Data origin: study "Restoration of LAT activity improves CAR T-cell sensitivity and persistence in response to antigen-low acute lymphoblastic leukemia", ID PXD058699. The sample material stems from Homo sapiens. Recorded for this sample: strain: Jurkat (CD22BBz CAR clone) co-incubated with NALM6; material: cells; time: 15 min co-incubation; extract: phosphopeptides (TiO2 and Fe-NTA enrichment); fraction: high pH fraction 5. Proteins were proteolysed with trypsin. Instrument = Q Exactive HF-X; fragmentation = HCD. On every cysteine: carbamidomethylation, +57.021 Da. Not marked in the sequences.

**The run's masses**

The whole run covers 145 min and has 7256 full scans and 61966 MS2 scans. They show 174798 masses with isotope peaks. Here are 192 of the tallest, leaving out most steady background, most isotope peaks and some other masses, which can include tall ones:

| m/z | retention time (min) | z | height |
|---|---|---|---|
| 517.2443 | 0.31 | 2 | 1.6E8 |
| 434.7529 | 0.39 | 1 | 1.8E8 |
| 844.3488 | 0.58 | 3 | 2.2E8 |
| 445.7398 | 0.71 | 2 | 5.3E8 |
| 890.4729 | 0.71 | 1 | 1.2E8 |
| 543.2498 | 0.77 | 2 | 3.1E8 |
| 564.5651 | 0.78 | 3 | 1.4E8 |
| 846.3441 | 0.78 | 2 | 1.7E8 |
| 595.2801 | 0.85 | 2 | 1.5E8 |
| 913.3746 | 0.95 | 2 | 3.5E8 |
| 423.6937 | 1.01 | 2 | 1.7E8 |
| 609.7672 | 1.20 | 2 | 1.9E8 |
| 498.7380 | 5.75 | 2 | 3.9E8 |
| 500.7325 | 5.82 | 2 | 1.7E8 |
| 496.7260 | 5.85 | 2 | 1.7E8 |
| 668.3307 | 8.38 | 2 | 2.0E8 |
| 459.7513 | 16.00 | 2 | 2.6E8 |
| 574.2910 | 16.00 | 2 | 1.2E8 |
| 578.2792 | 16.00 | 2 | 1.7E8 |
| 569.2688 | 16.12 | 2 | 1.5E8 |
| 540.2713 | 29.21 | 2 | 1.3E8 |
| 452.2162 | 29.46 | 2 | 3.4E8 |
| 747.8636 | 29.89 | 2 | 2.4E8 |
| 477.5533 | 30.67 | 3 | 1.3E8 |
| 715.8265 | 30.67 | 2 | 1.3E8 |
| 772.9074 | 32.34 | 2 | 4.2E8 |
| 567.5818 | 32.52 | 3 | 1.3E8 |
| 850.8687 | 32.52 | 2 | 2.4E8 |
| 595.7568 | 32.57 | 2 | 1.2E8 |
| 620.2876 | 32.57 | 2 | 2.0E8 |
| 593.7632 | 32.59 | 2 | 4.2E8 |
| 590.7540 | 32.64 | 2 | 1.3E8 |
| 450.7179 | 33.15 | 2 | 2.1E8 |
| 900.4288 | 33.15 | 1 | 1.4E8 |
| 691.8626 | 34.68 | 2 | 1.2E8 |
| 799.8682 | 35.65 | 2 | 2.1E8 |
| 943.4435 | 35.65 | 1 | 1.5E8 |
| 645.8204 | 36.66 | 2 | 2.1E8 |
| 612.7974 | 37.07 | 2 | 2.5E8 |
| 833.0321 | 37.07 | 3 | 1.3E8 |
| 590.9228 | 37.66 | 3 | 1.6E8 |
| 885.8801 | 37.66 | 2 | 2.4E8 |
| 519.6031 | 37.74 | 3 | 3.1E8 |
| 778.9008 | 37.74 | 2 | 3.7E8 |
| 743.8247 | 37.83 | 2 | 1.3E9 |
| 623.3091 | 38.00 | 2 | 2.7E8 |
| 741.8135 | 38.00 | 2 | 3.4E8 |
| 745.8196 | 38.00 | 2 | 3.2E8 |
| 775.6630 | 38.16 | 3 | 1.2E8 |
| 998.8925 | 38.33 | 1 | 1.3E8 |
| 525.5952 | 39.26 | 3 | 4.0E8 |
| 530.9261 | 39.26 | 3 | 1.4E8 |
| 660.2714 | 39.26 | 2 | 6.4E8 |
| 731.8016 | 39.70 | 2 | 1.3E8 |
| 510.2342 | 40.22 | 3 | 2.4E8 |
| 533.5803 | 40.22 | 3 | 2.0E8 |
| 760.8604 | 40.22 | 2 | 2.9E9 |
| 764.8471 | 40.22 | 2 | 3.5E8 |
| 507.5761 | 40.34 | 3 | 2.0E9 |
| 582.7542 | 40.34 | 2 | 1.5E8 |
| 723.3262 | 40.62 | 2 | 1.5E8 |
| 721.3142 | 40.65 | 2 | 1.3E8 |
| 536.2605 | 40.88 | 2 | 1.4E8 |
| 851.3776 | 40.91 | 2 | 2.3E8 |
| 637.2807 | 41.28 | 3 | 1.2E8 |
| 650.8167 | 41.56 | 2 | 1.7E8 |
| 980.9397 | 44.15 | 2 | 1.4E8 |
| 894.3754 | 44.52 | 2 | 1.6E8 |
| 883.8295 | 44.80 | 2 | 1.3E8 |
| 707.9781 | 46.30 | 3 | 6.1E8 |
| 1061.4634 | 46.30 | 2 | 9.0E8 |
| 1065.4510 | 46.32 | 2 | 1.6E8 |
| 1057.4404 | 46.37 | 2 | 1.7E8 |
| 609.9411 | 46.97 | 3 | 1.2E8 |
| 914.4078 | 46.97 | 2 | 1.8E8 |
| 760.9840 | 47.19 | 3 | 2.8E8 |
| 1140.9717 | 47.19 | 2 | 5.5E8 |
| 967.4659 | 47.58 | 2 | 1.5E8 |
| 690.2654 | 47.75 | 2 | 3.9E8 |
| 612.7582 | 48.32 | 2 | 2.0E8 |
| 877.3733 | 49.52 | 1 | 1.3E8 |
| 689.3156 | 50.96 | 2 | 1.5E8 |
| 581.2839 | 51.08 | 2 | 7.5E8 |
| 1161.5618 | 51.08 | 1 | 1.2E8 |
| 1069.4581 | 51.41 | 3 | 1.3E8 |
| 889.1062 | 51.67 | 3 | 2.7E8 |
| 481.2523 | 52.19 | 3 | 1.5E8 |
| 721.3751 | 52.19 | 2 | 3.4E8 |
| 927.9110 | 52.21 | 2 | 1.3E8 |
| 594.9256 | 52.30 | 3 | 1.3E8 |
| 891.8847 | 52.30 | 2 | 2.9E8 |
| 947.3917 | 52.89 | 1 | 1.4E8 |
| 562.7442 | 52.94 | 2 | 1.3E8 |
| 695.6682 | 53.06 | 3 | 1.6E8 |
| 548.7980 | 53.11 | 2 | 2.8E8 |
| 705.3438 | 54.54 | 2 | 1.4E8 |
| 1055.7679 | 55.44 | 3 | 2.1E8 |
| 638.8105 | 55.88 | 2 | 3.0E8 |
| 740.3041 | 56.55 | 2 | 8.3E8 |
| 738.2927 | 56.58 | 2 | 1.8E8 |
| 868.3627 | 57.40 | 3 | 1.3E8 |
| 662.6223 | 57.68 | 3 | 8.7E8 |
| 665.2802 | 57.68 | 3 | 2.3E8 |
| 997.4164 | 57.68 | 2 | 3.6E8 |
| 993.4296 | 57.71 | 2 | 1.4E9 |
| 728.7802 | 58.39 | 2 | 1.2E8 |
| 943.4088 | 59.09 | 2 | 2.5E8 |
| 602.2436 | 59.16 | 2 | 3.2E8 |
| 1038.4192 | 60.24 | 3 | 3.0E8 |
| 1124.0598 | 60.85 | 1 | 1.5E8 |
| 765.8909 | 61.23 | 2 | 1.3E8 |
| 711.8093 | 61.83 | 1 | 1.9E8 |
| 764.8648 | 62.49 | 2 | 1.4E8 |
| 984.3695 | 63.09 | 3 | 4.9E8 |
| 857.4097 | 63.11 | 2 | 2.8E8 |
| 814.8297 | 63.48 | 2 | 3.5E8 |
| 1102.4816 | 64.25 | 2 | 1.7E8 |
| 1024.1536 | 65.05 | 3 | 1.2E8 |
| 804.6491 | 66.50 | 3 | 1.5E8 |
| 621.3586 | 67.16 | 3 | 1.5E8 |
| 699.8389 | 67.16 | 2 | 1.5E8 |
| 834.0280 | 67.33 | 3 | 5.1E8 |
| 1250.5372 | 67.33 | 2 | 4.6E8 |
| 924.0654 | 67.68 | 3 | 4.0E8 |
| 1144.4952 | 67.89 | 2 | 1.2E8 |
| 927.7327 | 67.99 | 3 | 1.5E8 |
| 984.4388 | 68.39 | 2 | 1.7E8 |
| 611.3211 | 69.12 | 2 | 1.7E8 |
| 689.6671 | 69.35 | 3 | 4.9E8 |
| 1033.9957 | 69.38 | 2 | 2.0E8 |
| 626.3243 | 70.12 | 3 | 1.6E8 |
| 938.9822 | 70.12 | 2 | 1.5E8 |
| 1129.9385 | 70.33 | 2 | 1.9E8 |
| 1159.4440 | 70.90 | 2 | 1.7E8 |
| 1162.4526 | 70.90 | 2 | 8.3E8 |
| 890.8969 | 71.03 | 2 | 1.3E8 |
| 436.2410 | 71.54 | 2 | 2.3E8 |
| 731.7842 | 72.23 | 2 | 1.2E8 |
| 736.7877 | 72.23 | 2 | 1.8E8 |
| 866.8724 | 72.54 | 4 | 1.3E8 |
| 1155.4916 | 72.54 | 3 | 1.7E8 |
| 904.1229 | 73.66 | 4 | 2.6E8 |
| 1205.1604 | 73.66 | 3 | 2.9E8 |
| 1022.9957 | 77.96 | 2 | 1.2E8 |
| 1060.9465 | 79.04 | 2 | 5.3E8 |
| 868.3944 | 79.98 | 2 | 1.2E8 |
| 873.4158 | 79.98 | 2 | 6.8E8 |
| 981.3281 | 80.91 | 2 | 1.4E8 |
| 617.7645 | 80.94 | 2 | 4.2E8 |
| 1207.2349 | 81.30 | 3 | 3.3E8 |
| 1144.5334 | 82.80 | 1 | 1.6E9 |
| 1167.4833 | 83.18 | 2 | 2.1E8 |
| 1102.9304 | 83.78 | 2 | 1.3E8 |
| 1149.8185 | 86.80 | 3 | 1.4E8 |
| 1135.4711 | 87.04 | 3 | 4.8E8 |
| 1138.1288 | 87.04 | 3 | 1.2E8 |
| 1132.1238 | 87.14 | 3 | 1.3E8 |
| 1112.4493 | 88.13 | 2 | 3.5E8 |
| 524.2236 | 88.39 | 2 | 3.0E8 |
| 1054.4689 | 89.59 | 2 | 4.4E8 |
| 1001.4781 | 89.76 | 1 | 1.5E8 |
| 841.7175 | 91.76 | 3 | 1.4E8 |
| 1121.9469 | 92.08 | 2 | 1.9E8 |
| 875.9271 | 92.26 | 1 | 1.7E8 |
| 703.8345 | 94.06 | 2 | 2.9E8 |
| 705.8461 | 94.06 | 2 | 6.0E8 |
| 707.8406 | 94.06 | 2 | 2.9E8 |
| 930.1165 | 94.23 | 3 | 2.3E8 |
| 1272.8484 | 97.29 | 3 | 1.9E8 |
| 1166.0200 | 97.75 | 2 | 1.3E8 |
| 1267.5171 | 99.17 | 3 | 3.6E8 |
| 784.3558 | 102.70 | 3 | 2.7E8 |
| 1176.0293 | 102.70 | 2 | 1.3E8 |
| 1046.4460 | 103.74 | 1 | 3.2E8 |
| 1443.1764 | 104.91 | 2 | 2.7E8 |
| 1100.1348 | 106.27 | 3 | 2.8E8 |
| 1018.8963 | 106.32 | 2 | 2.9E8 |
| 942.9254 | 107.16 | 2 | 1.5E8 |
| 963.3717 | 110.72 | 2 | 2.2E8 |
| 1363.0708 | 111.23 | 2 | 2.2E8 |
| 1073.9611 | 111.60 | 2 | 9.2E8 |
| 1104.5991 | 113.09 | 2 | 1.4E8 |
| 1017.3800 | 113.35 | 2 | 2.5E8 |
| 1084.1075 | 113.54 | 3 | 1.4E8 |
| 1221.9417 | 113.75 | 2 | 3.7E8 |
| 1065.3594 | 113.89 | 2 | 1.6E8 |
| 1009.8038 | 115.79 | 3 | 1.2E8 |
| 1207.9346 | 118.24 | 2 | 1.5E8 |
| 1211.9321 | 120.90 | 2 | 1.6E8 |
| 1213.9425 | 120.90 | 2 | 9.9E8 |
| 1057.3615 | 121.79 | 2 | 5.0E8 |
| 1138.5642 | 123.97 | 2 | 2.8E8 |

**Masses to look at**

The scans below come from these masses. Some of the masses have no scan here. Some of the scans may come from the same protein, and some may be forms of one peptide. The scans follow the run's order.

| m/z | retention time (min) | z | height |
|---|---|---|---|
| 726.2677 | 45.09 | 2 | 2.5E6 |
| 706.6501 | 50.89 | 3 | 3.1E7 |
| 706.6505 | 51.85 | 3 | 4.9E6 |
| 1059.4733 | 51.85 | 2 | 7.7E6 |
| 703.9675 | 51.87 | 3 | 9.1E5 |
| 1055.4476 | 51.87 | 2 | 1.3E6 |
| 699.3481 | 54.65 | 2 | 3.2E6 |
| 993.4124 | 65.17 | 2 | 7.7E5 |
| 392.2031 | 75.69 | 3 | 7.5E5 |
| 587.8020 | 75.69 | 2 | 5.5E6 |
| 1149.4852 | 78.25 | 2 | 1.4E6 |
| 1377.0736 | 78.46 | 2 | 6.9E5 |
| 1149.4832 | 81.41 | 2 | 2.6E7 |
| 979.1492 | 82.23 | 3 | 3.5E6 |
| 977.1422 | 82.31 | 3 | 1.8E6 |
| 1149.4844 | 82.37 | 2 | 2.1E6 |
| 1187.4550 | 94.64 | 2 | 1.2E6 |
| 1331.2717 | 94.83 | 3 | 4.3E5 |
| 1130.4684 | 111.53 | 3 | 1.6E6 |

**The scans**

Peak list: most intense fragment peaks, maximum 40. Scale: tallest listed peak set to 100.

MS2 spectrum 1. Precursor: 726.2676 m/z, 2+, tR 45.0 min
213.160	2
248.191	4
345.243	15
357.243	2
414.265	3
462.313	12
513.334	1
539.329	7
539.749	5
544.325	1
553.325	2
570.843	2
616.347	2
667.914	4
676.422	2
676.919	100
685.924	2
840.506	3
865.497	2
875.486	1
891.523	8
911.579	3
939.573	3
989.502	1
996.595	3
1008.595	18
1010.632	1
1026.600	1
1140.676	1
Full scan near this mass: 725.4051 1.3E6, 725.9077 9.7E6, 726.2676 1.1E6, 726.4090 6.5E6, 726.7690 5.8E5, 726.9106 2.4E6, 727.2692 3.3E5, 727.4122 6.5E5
Marked peaks:
539.749 → y9-98(2+)
Likeliest peptide: DCS(ph)PTCWEQGK(+4), 50% / DCSPT(ph)CWEQGK(+4), 5% / something else, 45%
The site of the modification is ambiguous.
Source protein: Inactive tyrosine-protein kinase PRAG1 (PRAG1, Q86YV5), if the peptide is right

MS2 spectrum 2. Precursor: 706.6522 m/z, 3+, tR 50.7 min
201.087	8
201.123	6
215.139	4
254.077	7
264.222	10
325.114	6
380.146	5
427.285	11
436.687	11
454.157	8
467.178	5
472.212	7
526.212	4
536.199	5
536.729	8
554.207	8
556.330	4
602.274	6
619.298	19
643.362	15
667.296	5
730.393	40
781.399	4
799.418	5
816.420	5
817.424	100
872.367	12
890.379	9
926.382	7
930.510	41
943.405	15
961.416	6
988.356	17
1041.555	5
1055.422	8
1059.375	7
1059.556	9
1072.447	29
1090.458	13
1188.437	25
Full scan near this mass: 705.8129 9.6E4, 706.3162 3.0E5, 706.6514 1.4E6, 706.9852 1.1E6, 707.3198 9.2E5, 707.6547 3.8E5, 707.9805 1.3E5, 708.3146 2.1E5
Marked peaks:
817.424 → y7
930.510 → y8
730.393 → y6
1188.437 → b10
619.298 → b5
988.356 → b8
643.362 → y5
1090.458 → b10-98
427.285 → y3
264.222 → y2
890.379 → b8-98
1059.556 → y9
201.087 → internal AE
602.274 → b5-17
961.416 → b9-98
201.123 → internal LS
467.178 → internal SSEY
380.146 → internal SEY
799.418 → y7-18
556.330 → y4
Likeliest peptide: K(+4)DNQES(ph)SDAELSSSEYIK(+4), 75% / K(+4)DNQESS(ph)DAELSSSEYIK(+4), 25%
The site of the modification is ambiguous.
Source protein: Chromosome alignment-maintaining phosphoprotein 1 (CHAMP1, Q96JM3)

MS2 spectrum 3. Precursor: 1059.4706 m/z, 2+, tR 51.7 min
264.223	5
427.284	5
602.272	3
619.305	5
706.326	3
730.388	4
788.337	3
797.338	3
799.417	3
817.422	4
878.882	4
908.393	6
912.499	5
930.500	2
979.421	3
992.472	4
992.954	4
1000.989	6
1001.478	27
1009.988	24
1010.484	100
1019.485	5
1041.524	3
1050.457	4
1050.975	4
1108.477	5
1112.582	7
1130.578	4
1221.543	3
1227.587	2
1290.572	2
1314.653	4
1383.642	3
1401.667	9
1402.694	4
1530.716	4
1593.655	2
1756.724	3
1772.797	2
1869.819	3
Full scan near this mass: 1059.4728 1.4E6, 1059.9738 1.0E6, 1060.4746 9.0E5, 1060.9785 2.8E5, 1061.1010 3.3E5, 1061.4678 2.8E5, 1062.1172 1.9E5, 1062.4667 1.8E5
Marked peaks:
1010.484 → y8
1401.667 → y13-98
1112.582 → y10-98
908.393 → b8
912.499 → y8-98
427.284 → y3
264.223 → y2
1108.477 → b10
619.305 → b5
1050.457 → precursor-18(2+)
1050.975 → precursor-17(2+)
1314.653 → y12-98
878.882 → y15(2+)
1530.716 → y14-98
992.472 → y8-18
730.388 → y6
1041.524 → y9-98
797.338 → b15-98(2+)
706.326 → b6
979.421 → b9
1756.724 → y15
799.417 → y7-98
1869.819 → b17-98
602.272 → b5-17
1221.543 → b11
1227.587 → y11-98
1290.572 → b12-98
1593.655 → b15-98
1772.797 → y16-98
Likeliest peptide: K(+4)DNQESSDAELS(ph)SSEYIK(+4), 90% / K(+4)DNQESSDAELSS(ph)SEYIK(+4), 5%
The site of the modification is ambiguous.
Source protein: Chromosome alignment-maintaining phosphoprotein 1 (CHAMP1, Q96JM3)

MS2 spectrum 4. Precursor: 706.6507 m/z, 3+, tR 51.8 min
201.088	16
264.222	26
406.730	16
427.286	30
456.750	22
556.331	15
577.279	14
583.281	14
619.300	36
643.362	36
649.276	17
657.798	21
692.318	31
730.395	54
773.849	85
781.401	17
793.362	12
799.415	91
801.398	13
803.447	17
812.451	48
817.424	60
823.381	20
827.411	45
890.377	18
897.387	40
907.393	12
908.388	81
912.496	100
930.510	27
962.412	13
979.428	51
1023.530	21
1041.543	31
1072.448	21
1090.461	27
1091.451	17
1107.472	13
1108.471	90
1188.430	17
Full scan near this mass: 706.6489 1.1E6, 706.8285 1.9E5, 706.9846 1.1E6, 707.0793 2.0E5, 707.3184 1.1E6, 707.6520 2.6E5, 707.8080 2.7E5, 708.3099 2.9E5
Same neutral mass as scan 3, in a different charge state and at about the same time. Shared peaks include scan 3's b5, b8, b9, b10, y2, y3 and y6.
Marked peaks:
912.496 → y8-98
799.415 → y7-98
1108.471 → b10
908.388 → b8
730.395 → y6
979.428 → b9
897.387 → y7
619.300 → b5
643.362 → y5
1041.543 → y9-98
427.286 → y3
1090.461 → b10-18
264.222 → y2
456.750 → y8-98(2+)
890.377 → b8-18
1091.451 → b10-17
201.088 → internal AE
556.331 → y4
962.412 → b9-17
793.362 → b7
Likeliest peptide: K(+4)DNQESSDAELS(ph)SSEYIK(+4), 95%
Source protein: Chromosome alignment-maintaining phosphoprotein 1 (CHAMP1, Q96JM3)

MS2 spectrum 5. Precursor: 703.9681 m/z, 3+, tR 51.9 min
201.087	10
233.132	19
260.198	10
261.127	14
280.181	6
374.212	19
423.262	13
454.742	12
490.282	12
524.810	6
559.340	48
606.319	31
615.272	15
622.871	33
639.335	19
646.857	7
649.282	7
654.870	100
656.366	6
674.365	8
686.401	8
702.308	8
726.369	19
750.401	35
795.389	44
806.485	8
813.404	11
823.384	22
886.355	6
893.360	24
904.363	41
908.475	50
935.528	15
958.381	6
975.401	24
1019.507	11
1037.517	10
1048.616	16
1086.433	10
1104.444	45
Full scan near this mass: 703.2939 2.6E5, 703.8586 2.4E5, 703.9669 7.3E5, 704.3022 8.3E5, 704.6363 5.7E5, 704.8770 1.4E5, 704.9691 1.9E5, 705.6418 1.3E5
Marked peaks:
908.475 → y8-98
1104.444 → b10
795.389 → y7-98
904.363 → b8
975.401 → b9
893.360 → y7
726.369 → y6
639.335 → y5
615.272 → b5
423.262 → y3
454.742 → y8-98(2+)
1037.517 → y9-98
1086.433 → b10-18
201.087 → internal AE
260.198 → y2
702.308 → b6
958.381 → b9-17
886.355 → b8-18
Likeliest peptide: KDNQESSDAELS(ph)SSEYIK, 95%
Source protein: Chromosome alignment-maintaining phosphoprotein 1 (CHAMP1, Q96JM3)

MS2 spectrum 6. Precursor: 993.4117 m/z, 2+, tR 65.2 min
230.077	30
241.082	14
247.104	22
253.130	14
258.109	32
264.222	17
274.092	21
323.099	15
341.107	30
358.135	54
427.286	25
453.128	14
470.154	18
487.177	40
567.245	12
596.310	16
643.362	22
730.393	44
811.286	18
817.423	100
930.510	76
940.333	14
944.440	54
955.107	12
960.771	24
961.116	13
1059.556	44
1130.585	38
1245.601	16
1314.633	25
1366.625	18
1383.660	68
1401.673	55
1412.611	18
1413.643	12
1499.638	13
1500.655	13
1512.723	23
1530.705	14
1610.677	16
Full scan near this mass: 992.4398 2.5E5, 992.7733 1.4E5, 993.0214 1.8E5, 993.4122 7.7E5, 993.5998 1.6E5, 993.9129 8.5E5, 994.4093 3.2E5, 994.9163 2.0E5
Relative to scan 3, this peptide measures about 132.12 Da lighter. The peaks in common include scan 3's y2, y3 and y6. Moved by the same mass: that scan's b5 to 487.177 (b4 here).
Marked peaks:
817.423 → y7
930.510 → y8
1401.673 → y13-98
358.135 → b3
1059.556 → y9
730.393 → y6
487.177 → b4
1130.585 → y10
258.109 → internal QE
341.107 → b3-17
230.077 → b2
1314.633 → y12-98
427.286 → y3
643.362 → y5
470.154 → b4-17
1412.611 → y12
264.222 → y2
1610.677 → y14-18
1245.601 → y11
1530.705 → y14-98
1499.638 → y13
Likeliest peptide: DNQESS(ph)DAELSSSEYIK(+4), 98%
Source protein: Chromosome alignment-maintaining phosphoprotein 1 (CHAMP1, Q96JM3)

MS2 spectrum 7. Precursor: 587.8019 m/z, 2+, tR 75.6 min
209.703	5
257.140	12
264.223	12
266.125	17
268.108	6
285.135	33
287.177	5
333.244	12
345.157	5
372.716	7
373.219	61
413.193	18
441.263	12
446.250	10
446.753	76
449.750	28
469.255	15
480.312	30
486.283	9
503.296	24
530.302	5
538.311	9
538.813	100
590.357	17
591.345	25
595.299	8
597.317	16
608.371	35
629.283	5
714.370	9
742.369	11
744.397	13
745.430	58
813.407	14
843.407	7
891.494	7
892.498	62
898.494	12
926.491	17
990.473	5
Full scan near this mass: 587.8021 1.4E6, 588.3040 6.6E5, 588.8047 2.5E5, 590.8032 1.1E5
Marked peaks:
538.813 → precursor-98(2+)
446.753 → y7-98(2+)
892.498 → y7-98
373.219 → y6-98(2+)
745.430 → y6-98
608.371 → y5-98
285.135 → internal FH
480.312 → y4-98
503.296 → y8-98(2+)
413.193 → internal FHQ
926.491 → b8-98
266.125 → internal HQ
597.317 → b5
469.255 → b4
813.407 → b7-98
744.397 → b6
333.244 → y3-98
264.223 → y2
257.140 → internal FH-28
441.263 → a4
843.407 → y6
990.473 → y7
Likeliest peptide: ALFHQFS(ph)LK(+4), 99%
Source protein: Rap guanine nucleotide exchange factor 5 (RAPGEF5, Q92565)

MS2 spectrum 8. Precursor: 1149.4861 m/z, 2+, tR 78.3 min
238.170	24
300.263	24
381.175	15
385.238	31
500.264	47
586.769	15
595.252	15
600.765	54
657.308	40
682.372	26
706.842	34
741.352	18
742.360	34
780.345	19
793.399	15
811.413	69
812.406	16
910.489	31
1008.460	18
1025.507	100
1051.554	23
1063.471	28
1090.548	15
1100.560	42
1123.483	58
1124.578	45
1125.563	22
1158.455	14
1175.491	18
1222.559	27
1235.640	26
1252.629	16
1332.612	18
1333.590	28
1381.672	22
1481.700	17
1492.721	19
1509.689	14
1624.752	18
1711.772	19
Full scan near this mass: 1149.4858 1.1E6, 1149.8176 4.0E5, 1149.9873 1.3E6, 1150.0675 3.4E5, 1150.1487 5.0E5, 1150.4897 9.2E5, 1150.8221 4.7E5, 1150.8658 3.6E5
Marked peaks:
1025.507 → y9-98
811.413 → y7-98
1123.483 → y9
500.264 → y4
1124.578 → y10-98
385.238 → y3
910.489 → y8-98
1333.590 → y11-17
1222.559 → y10
682.372 → y6-98
238.170 → y2
1381.672 → y12-98
1711.772 → y15-98
780.345 → y6
1008.460 → y8
1332.612 → y11-18
1624.752 → y14-98
1175.491 → b11
1252.629 → y11-98
1158.455 → b11-17
Likeliest peptide: GQESSSDQEQVDVES(ph)IDFSK(+4), 99%
Source protein: Chromosome alignment-maintaining phosphoprotein 1 (CHAMP1, Q96JM3)

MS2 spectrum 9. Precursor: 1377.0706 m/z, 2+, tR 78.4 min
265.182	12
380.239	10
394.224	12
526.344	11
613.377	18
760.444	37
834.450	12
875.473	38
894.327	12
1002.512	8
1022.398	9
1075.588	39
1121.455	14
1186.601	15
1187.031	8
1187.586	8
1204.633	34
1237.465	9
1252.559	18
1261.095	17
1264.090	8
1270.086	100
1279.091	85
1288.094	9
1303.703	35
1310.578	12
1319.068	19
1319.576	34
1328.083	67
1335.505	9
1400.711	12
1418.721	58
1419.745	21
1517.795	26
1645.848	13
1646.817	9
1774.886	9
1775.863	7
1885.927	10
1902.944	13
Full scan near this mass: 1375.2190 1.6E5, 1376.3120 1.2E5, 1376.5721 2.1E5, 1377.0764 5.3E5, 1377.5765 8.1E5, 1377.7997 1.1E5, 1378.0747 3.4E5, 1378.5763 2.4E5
Marked peaks:
1328.083 → precursor-98(2+)
1418.721 → y12
1075.588 → y9
875.473 → y7
760.444 → y6
1303.703 → y11
1204.633 → y10
1517.795 → y13
613.377 → y5
1645.848 → y14
1902.944 → y16
265.182 → y2
1400.711 → y12-18
394.224 → y3
526.344 → y4
1885.927 → y16-17
1774.886 → y15
Likeliest peptide: GQES(ph)S(ph)SDQEQVDVESIDFSK(+4)ENK(+4), 60% / GQES(ph)SS(ph)DQEQVDVESIDFSK(+4)ENK(+4), 20% / GQESS(ph)S(ph)DQEQVDVESIDFSK(+4)ENK(+4), 15%
The site of the modification is ambiguous.
Source protein: Chromosome alignment-maintaining phosphoprotein 1 (CHAMP1, Q96JM3)

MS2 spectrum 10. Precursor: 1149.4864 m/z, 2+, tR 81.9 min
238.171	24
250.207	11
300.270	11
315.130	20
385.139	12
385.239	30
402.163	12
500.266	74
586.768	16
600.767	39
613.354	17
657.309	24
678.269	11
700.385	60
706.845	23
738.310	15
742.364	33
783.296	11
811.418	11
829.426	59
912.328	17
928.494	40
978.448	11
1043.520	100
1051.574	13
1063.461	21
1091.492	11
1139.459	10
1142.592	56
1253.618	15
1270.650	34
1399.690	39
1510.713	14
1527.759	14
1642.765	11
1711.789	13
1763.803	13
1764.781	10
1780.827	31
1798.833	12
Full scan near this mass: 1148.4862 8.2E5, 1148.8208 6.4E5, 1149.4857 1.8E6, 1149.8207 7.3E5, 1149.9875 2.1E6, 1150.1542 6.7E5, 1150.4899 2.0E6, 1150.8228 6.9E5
The same precursor as scan 8, but 4 min later. A modification may sit on another residue here, which would move the fragments between the two sites. Recurring here: that scan's y2, y3 and y4.
Marked peaks:
1043.520 → y9
500.266 → y4
700.385 → y6
829.426 → y7
1142.592 → y10
928.494 → y8
1399.690 → y12
1270.650 → y11
385.239 → y3
238.171 → y2
315.130 → b3
613.354 → y5
1253.618 → y11-17
1527.759 → y13
1510.713 → y13-17
1711.789 → y15-18
1798.833 → y16-98
385.139 → b4-17
402.163 → b4
811.418 → y7-18
1642.765 → y14
Likeliest peptide: GQESS(ph)SDQEQVDVESIDFSK(+4), 55% / GQESSS(ph)DQEQVDVESIDFSK(+4), 40%
The site of the modification is ambiguous.
Source protein: Chromosome alignment-maintaining phosphoprotein 1 (CHAMP1, Q96JM3)

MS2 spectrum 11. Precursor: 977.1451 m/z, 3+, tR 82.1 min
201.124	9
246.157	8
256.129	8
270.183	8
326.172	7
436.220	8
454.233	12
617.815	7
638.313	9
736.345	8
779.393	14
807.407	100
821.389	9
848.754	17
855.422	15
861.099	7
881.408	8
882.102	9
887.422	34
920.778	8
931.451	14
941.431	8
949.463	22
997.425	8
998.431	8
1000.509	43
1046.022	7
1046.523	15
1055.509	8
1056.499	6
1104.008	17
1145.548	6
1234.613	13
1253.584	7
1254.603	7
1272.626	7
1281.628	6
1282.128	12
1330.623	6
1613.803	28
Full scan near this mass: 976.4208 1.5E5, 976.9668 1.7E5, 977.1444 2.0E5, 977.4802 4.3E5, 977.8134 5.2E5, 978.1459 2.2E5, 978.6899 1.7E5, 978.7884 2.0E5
Marked peaks:
807.407 → y16(2+)
1000.509 → y9
887.422 → y26(3+)
1613.803 → y16
1104.008 → y21(2+)
1234.613 → y11
1282.128 → y26-98(2+) M+1
454.233 → internal PTGPT
246.157 → y2
941.431 → y18(2+)
270.183 → b3
256.129 → internal PTG
617.815 → y11(2+)
326.172 → internal PLD
1330.623 → y26(2+)
1281.628 → y26-98(2+)
Likeliest peptide: VAVPTGPTPLDST(ph)PPGGAPHPLTGQEEAR, 50% / VAVPTGPTPLDS(ph)TPPGGAPHPLTGQEEAR, 35%
The site of the modification is ambiguous.
Source protein: Ubiquitin carboxyl-terminal hydrolase 19 (USP19, O94966)

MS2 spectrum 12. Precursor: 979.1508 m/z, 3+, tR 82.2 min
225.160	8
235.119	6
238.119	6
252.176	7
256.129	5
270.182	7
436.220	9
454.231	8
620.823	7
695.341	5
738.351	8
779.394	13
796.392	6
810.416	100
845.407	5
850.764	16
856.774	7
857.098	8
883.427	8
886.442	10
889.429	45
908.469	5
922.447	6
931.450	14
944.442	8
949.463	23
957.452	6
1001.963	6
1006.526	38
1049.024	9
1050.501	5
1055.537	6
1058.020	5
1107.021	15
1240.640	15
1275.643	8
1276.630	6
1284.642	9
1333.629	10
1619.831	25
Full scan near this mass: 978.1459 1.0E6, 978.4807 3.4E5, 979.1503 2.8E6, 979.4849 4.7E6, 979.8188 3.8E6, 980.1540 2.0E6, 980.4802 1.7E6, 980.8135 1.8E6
Marked peaks:
810.416 → y16(2+)
889.429 → y26(3+)
1006.526 → y9
1619.831 → y16
1240.640 → y11
1107.021 → y21(2+)
1333.629 → y26(2+)
1284.642 → y26-98(2+)
944.442 → y18(2+)
454.231 → internal PTGPT
270.182 → b3
620.823 → y11(2+)
252.176 → y2
238.119 → internal PTG-18
1001.963 → y19(2+)
922.447 → y27(3+)
235.119 → internal PH
796.392 → y7
256.129 → internal PTG
695.341 → y6
Likeliest peptide: VAVPTGPTPLDST(ph)PPGGAPHPLTGQEEAR(+6), 50% / VAVPTGPTPLDS(ph)TPPGGAPHPLTGQEEAR(+6), 40%
The site of the modification is ambiguous.
Source protein: Ubiquitin carboxyl-terminal hydrolase 19 (USP19, O94966)

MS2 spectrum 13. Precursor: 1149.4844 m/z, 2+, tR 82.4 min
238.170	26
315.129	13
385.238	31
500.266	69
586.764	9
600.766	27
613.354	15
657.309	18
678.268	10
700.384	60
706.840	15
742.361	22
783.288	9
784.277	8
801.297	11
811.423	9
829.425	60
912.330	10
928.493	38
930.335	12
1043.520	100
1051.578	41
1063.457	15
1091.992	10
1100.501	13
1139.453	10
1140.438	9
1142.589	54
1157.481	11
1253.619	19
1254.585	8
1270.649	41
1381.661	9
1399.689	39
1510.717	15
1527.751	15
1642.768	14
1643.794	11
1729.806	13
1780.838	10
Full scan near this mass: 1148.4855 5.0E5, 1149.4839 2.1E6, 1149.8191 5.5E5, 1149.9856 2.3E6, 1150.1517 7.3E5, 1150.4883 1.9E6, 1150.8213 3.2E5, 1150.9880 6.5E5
Same precursor as scan 8, but 4 min later. A modification may sit on another residue here, which would move the fragments between the two sites. Shared peaks include scan 8's y2, y3 and y4.
Marked peaks:
1043.520 → y9
500.266 → y4
700.384 → y6
829.425 → y7
1142.589 → y10
1270.649 → y11
1399.689 → y12
928.493 → y8
385.238 → y3
238.170 → y2
1253.619 → y11-17
613.354 → y5
1510.717 → y13-17
1527.751 → y13
1642.768 → y14
315.129 → b3
1100.501 → precursor-98(2+)
1729.806 → y15
1157.481 → b11-98
801.297 → b8-98
Likeliest peptide: GQES(ph)SSDQEQVDVESIDFSK(+4), 70% / GQESS(ph)SDQEQVDVESIDFSK(+4), 25%
The site of the modification is ambiguous.
Source protein: Chromosome alignment-maintaining phosphoprotein 1 (CHAMP1, Q96JM3)

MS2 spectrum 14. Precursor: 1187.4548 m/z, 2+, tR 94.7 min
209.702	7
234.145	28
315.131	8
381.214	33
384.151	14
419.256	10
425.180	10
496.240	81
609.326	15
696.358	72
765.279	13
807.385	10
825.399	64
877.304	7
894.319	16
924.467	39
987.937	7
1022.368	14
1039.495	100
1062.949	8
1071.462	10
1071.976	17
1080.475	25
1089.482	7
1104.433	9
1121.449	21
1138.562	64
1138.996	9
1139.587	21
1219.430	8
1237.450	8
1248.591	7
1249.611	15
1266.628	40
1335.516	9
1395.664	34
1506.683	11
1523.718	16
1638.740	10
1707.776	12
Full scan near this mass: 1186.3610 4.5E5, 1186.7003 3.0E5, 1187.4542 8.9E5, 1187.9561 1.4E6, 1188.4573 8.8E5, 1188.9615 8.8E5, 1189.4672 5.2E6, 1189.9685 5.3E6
Marked peaks:
1039.495 → y9
496.240 → y4
696.358 → y6
825.399 → y7
1138.562 → y10
1266.628 → y11
924.467 → y8
1395.664 → y12
381.214 → y3
234.145 → y2
1523.718 → y13
609.326 → y5
384.151 → b4-98
1707.776 → y15-18
1638.740 → y14
807.385 → y7-18
315.131 → b3
Likeliest peptide: GQES(ph)S(ph)SDQEQVDVESIDFSK, 55% / GQES(ph)SS(ph)DQEQVDVESIDFSK, 35% / GQESS(ph)S(ph)DQEQVDVESIDFSK, 5%
The site of the modification is ambiguous.
Source protein: Chromosome alignment-maintaining phosphoprotein 1 (CHAMP1, Q96JM3)

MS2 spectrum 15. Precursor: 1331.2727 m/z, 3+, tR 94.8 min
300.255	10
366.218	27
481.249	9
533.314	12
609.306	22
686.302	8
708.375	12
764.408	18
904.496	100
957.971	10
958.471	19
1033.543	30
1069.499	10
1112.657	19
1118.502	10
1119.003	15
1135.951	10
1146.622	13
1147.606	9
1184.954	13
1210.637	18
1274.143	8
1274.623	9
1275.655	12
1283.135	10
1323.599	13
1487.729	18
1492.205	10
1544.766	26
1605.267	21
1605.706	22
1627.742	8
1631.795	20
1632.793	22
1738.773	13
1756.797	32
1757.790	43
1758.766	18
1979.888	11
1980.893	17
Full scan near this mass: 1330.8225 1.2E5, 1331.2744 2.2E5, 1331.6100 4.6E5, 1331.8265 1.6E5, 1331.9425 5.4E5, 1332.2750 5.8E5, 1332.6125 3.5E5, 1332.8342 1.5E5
Marked peaks:
904.496 → y8
1757.790 → b15 M+1
1756.797 → b15
1033.543 → y9
366.218 → y3
1544.766 → y14
1632.793 → y15 M+1
609.306 → y5
1631.795 → y15
958.471 → y17(2+) M+1
1487.729 → y13
1980.893 → b18-98 M+1
1119.003 → y20(2+) M+1
1738.773 → b15-18
1146.622 → y10
708.375 → y6
1275.655 → y11
1979.888 → b18-98
957.971 → y17(2+)
1069.499 → y20-98(2+)
1492.205 → y26(2+)
1118.502 → y20(2+)
481.249 → y4
1627.742 → b14
686.302 → b6
Likeliest peptide: ELEGQEPEPR(+6)PTEEEPGS(ph)PWSGPDELEPVVQDGQR(+6), 90%
Source protein: Zinc finger protein ZFPM1 (ZFPM1, Q8IX07)

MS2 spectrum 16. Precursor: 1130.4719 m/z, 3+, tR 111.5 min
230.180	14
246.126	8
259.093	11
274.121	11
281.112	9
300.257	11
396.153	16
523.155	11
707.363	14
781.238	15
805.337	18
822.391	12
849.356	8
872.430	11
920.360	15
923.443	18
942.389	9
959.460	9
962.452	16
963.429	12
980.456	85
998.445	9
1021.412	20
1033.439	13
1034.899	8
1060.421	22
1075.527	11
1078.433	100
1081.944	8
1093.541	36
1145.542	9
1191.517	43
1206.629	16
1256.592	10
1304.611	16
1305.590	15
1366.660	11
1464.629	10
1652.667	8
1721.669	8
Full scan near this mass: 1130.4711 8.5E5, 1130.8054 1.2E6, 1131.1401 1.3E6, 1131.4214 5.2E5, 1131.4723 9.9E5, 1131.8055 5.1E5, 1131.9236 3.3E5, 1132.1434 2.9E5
Marked peaks:
1078.433 → y9
980.456 → y9-98
1191.517 → y10
1093.541 → y10-98
1060.421 → y9-18
1021.412 → y8
923.443 → y8-98
805.337 → y6
1304.611 → y11
396.153 → y3
1206.629 → y11-98
920.360 → y7
781.238 → b6
230.180 → internal PK(+4)
707.363 → y6-98
822.391 → y7-98
1366.660 → y12-98
259.093 → b2
274.121 → internal SW
523.155 → internal MEM(ox)D
1464.629 → y12
1721.669 → b15-18
1652.667 → b14
1034.899 → b17-17(2+)
Likeliest peptide: EEMEM(ox)DPK(+4)PDLDSDSWCLLGTDSCR(+6)PS(ph)L, 55% / EEM(ox)EMDPK(+4)PDLDSDSWCLLGTDSCR(+6)PS(ph)L, 25% / EEMEM(ox)DPK(+4)PDLDSDSWCLLGTDS(ph)CR(+6)PSL, 10%
The site of the modification is ambiguous.
Source protein: Serine/threonine-protein kinase Nek9 (NEK9, Q8TD19)

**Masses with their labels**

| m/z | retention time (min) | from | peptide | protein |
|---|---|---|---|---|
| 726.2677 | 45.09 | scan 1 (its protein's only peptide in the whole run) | DCS(ph)PTCWEQGK(+4) (uncertain) | PRAG1, if the peptide is right (rests on one peptide) |
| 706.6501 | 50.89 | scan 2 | K(+4)DNQES(ph)SDAELSSSEYIK(+4) (site uncertain) | CHAMP1 |
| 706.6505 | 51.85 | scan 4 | K(+4)DNQESSDAELS(ph)SSEYIK(+4) | CHAMP1 |
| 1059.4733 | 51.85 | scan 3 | K(+4)DNQESSDAELS(ph)SSEYIK(+4) (site uncertain) | CHAMP1 |
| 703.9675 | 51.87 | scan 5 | KDNQESSDAELS(ph)SSEYIK | CHAMP1 |
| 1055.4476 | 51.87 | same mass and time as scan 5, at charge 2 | KDNQESSDAELS(ph)SSEYIK | CHAMP1 |
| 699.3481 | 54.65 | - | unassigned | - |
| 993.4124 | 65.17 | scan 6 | DNQESS(ph)DAELSSSEYIK(+4) | CHAMP1 |
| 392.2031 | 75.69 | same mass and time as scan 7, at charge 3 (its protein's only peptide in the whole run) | ALFHQFS(ph)LK(+4) | RAPGEF5 (rests on one peptide) |
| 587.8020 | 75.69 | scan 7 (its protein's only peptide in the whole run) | ALFHQFS(ph)LK(+4) | RAPGEF5 (rests on one peptide) |
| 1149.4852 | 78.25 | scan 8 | GQESSSDQEQVDVES(ph)IDFSK(+4) | CHAMP1 |
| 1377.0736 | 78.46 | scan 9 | GQES(ph)S(ph)SDQEQVDVESIDFSK(+4)ENK(+4) (site uncertain) | CHAMP1 |
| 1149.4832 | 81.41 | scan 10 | GQESS(ph)SDQEQVDVESIDFSK(+4) (site uncertain) | CHAMP1 |
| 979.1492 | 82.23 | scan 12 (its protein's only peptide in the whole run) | VAVPTGPTPLDST(ph)PPGGAPHPLTGQEEAR(+6) (site uncertain) | USP19 (rests on one peptide) |
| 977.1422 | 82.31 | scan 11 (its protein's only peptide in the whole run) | VAVPTGPTPLDST(ph)PPGGAPHPLTGQEEAR (site uncertain) | USP19 (rests on one peptide) |
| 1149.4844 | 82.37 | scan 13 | GQES(ph)SSDQEQVDVESIDFSK(+4) (site uncertain) | CHAMP1 |
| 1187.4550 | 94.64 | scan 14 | GQES(ph)S(ph)SDQEQVDVESIDFSK (site uncertain) | CHAMP1 |
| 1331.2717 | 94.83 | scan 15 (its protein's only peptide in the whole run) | ELEGQEPEPR(+6)PTEEEPGS(ph)PWSGPDELEPVVQDGQR(+6) | ZFPM1 (rests on one peptide) |
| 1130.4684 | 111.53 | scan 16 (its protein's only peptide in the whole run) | EEMEM(ox)DPK(+4)PDLDSDSWCLLGTDSCR(+6)PS(ph)L (site uncertain) | NEK9 (rests on one peptide) |

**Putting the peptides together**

- Scans 2, 3, 4, 5, 6, 8, 9, 10, 13 and 14: 4 peptides of Chromosome alignment-maintaining phosphoprotein 1 (CHAMP1, Q96JM3). These scans cover residues 621-638 and 648-670 of its 812 residues.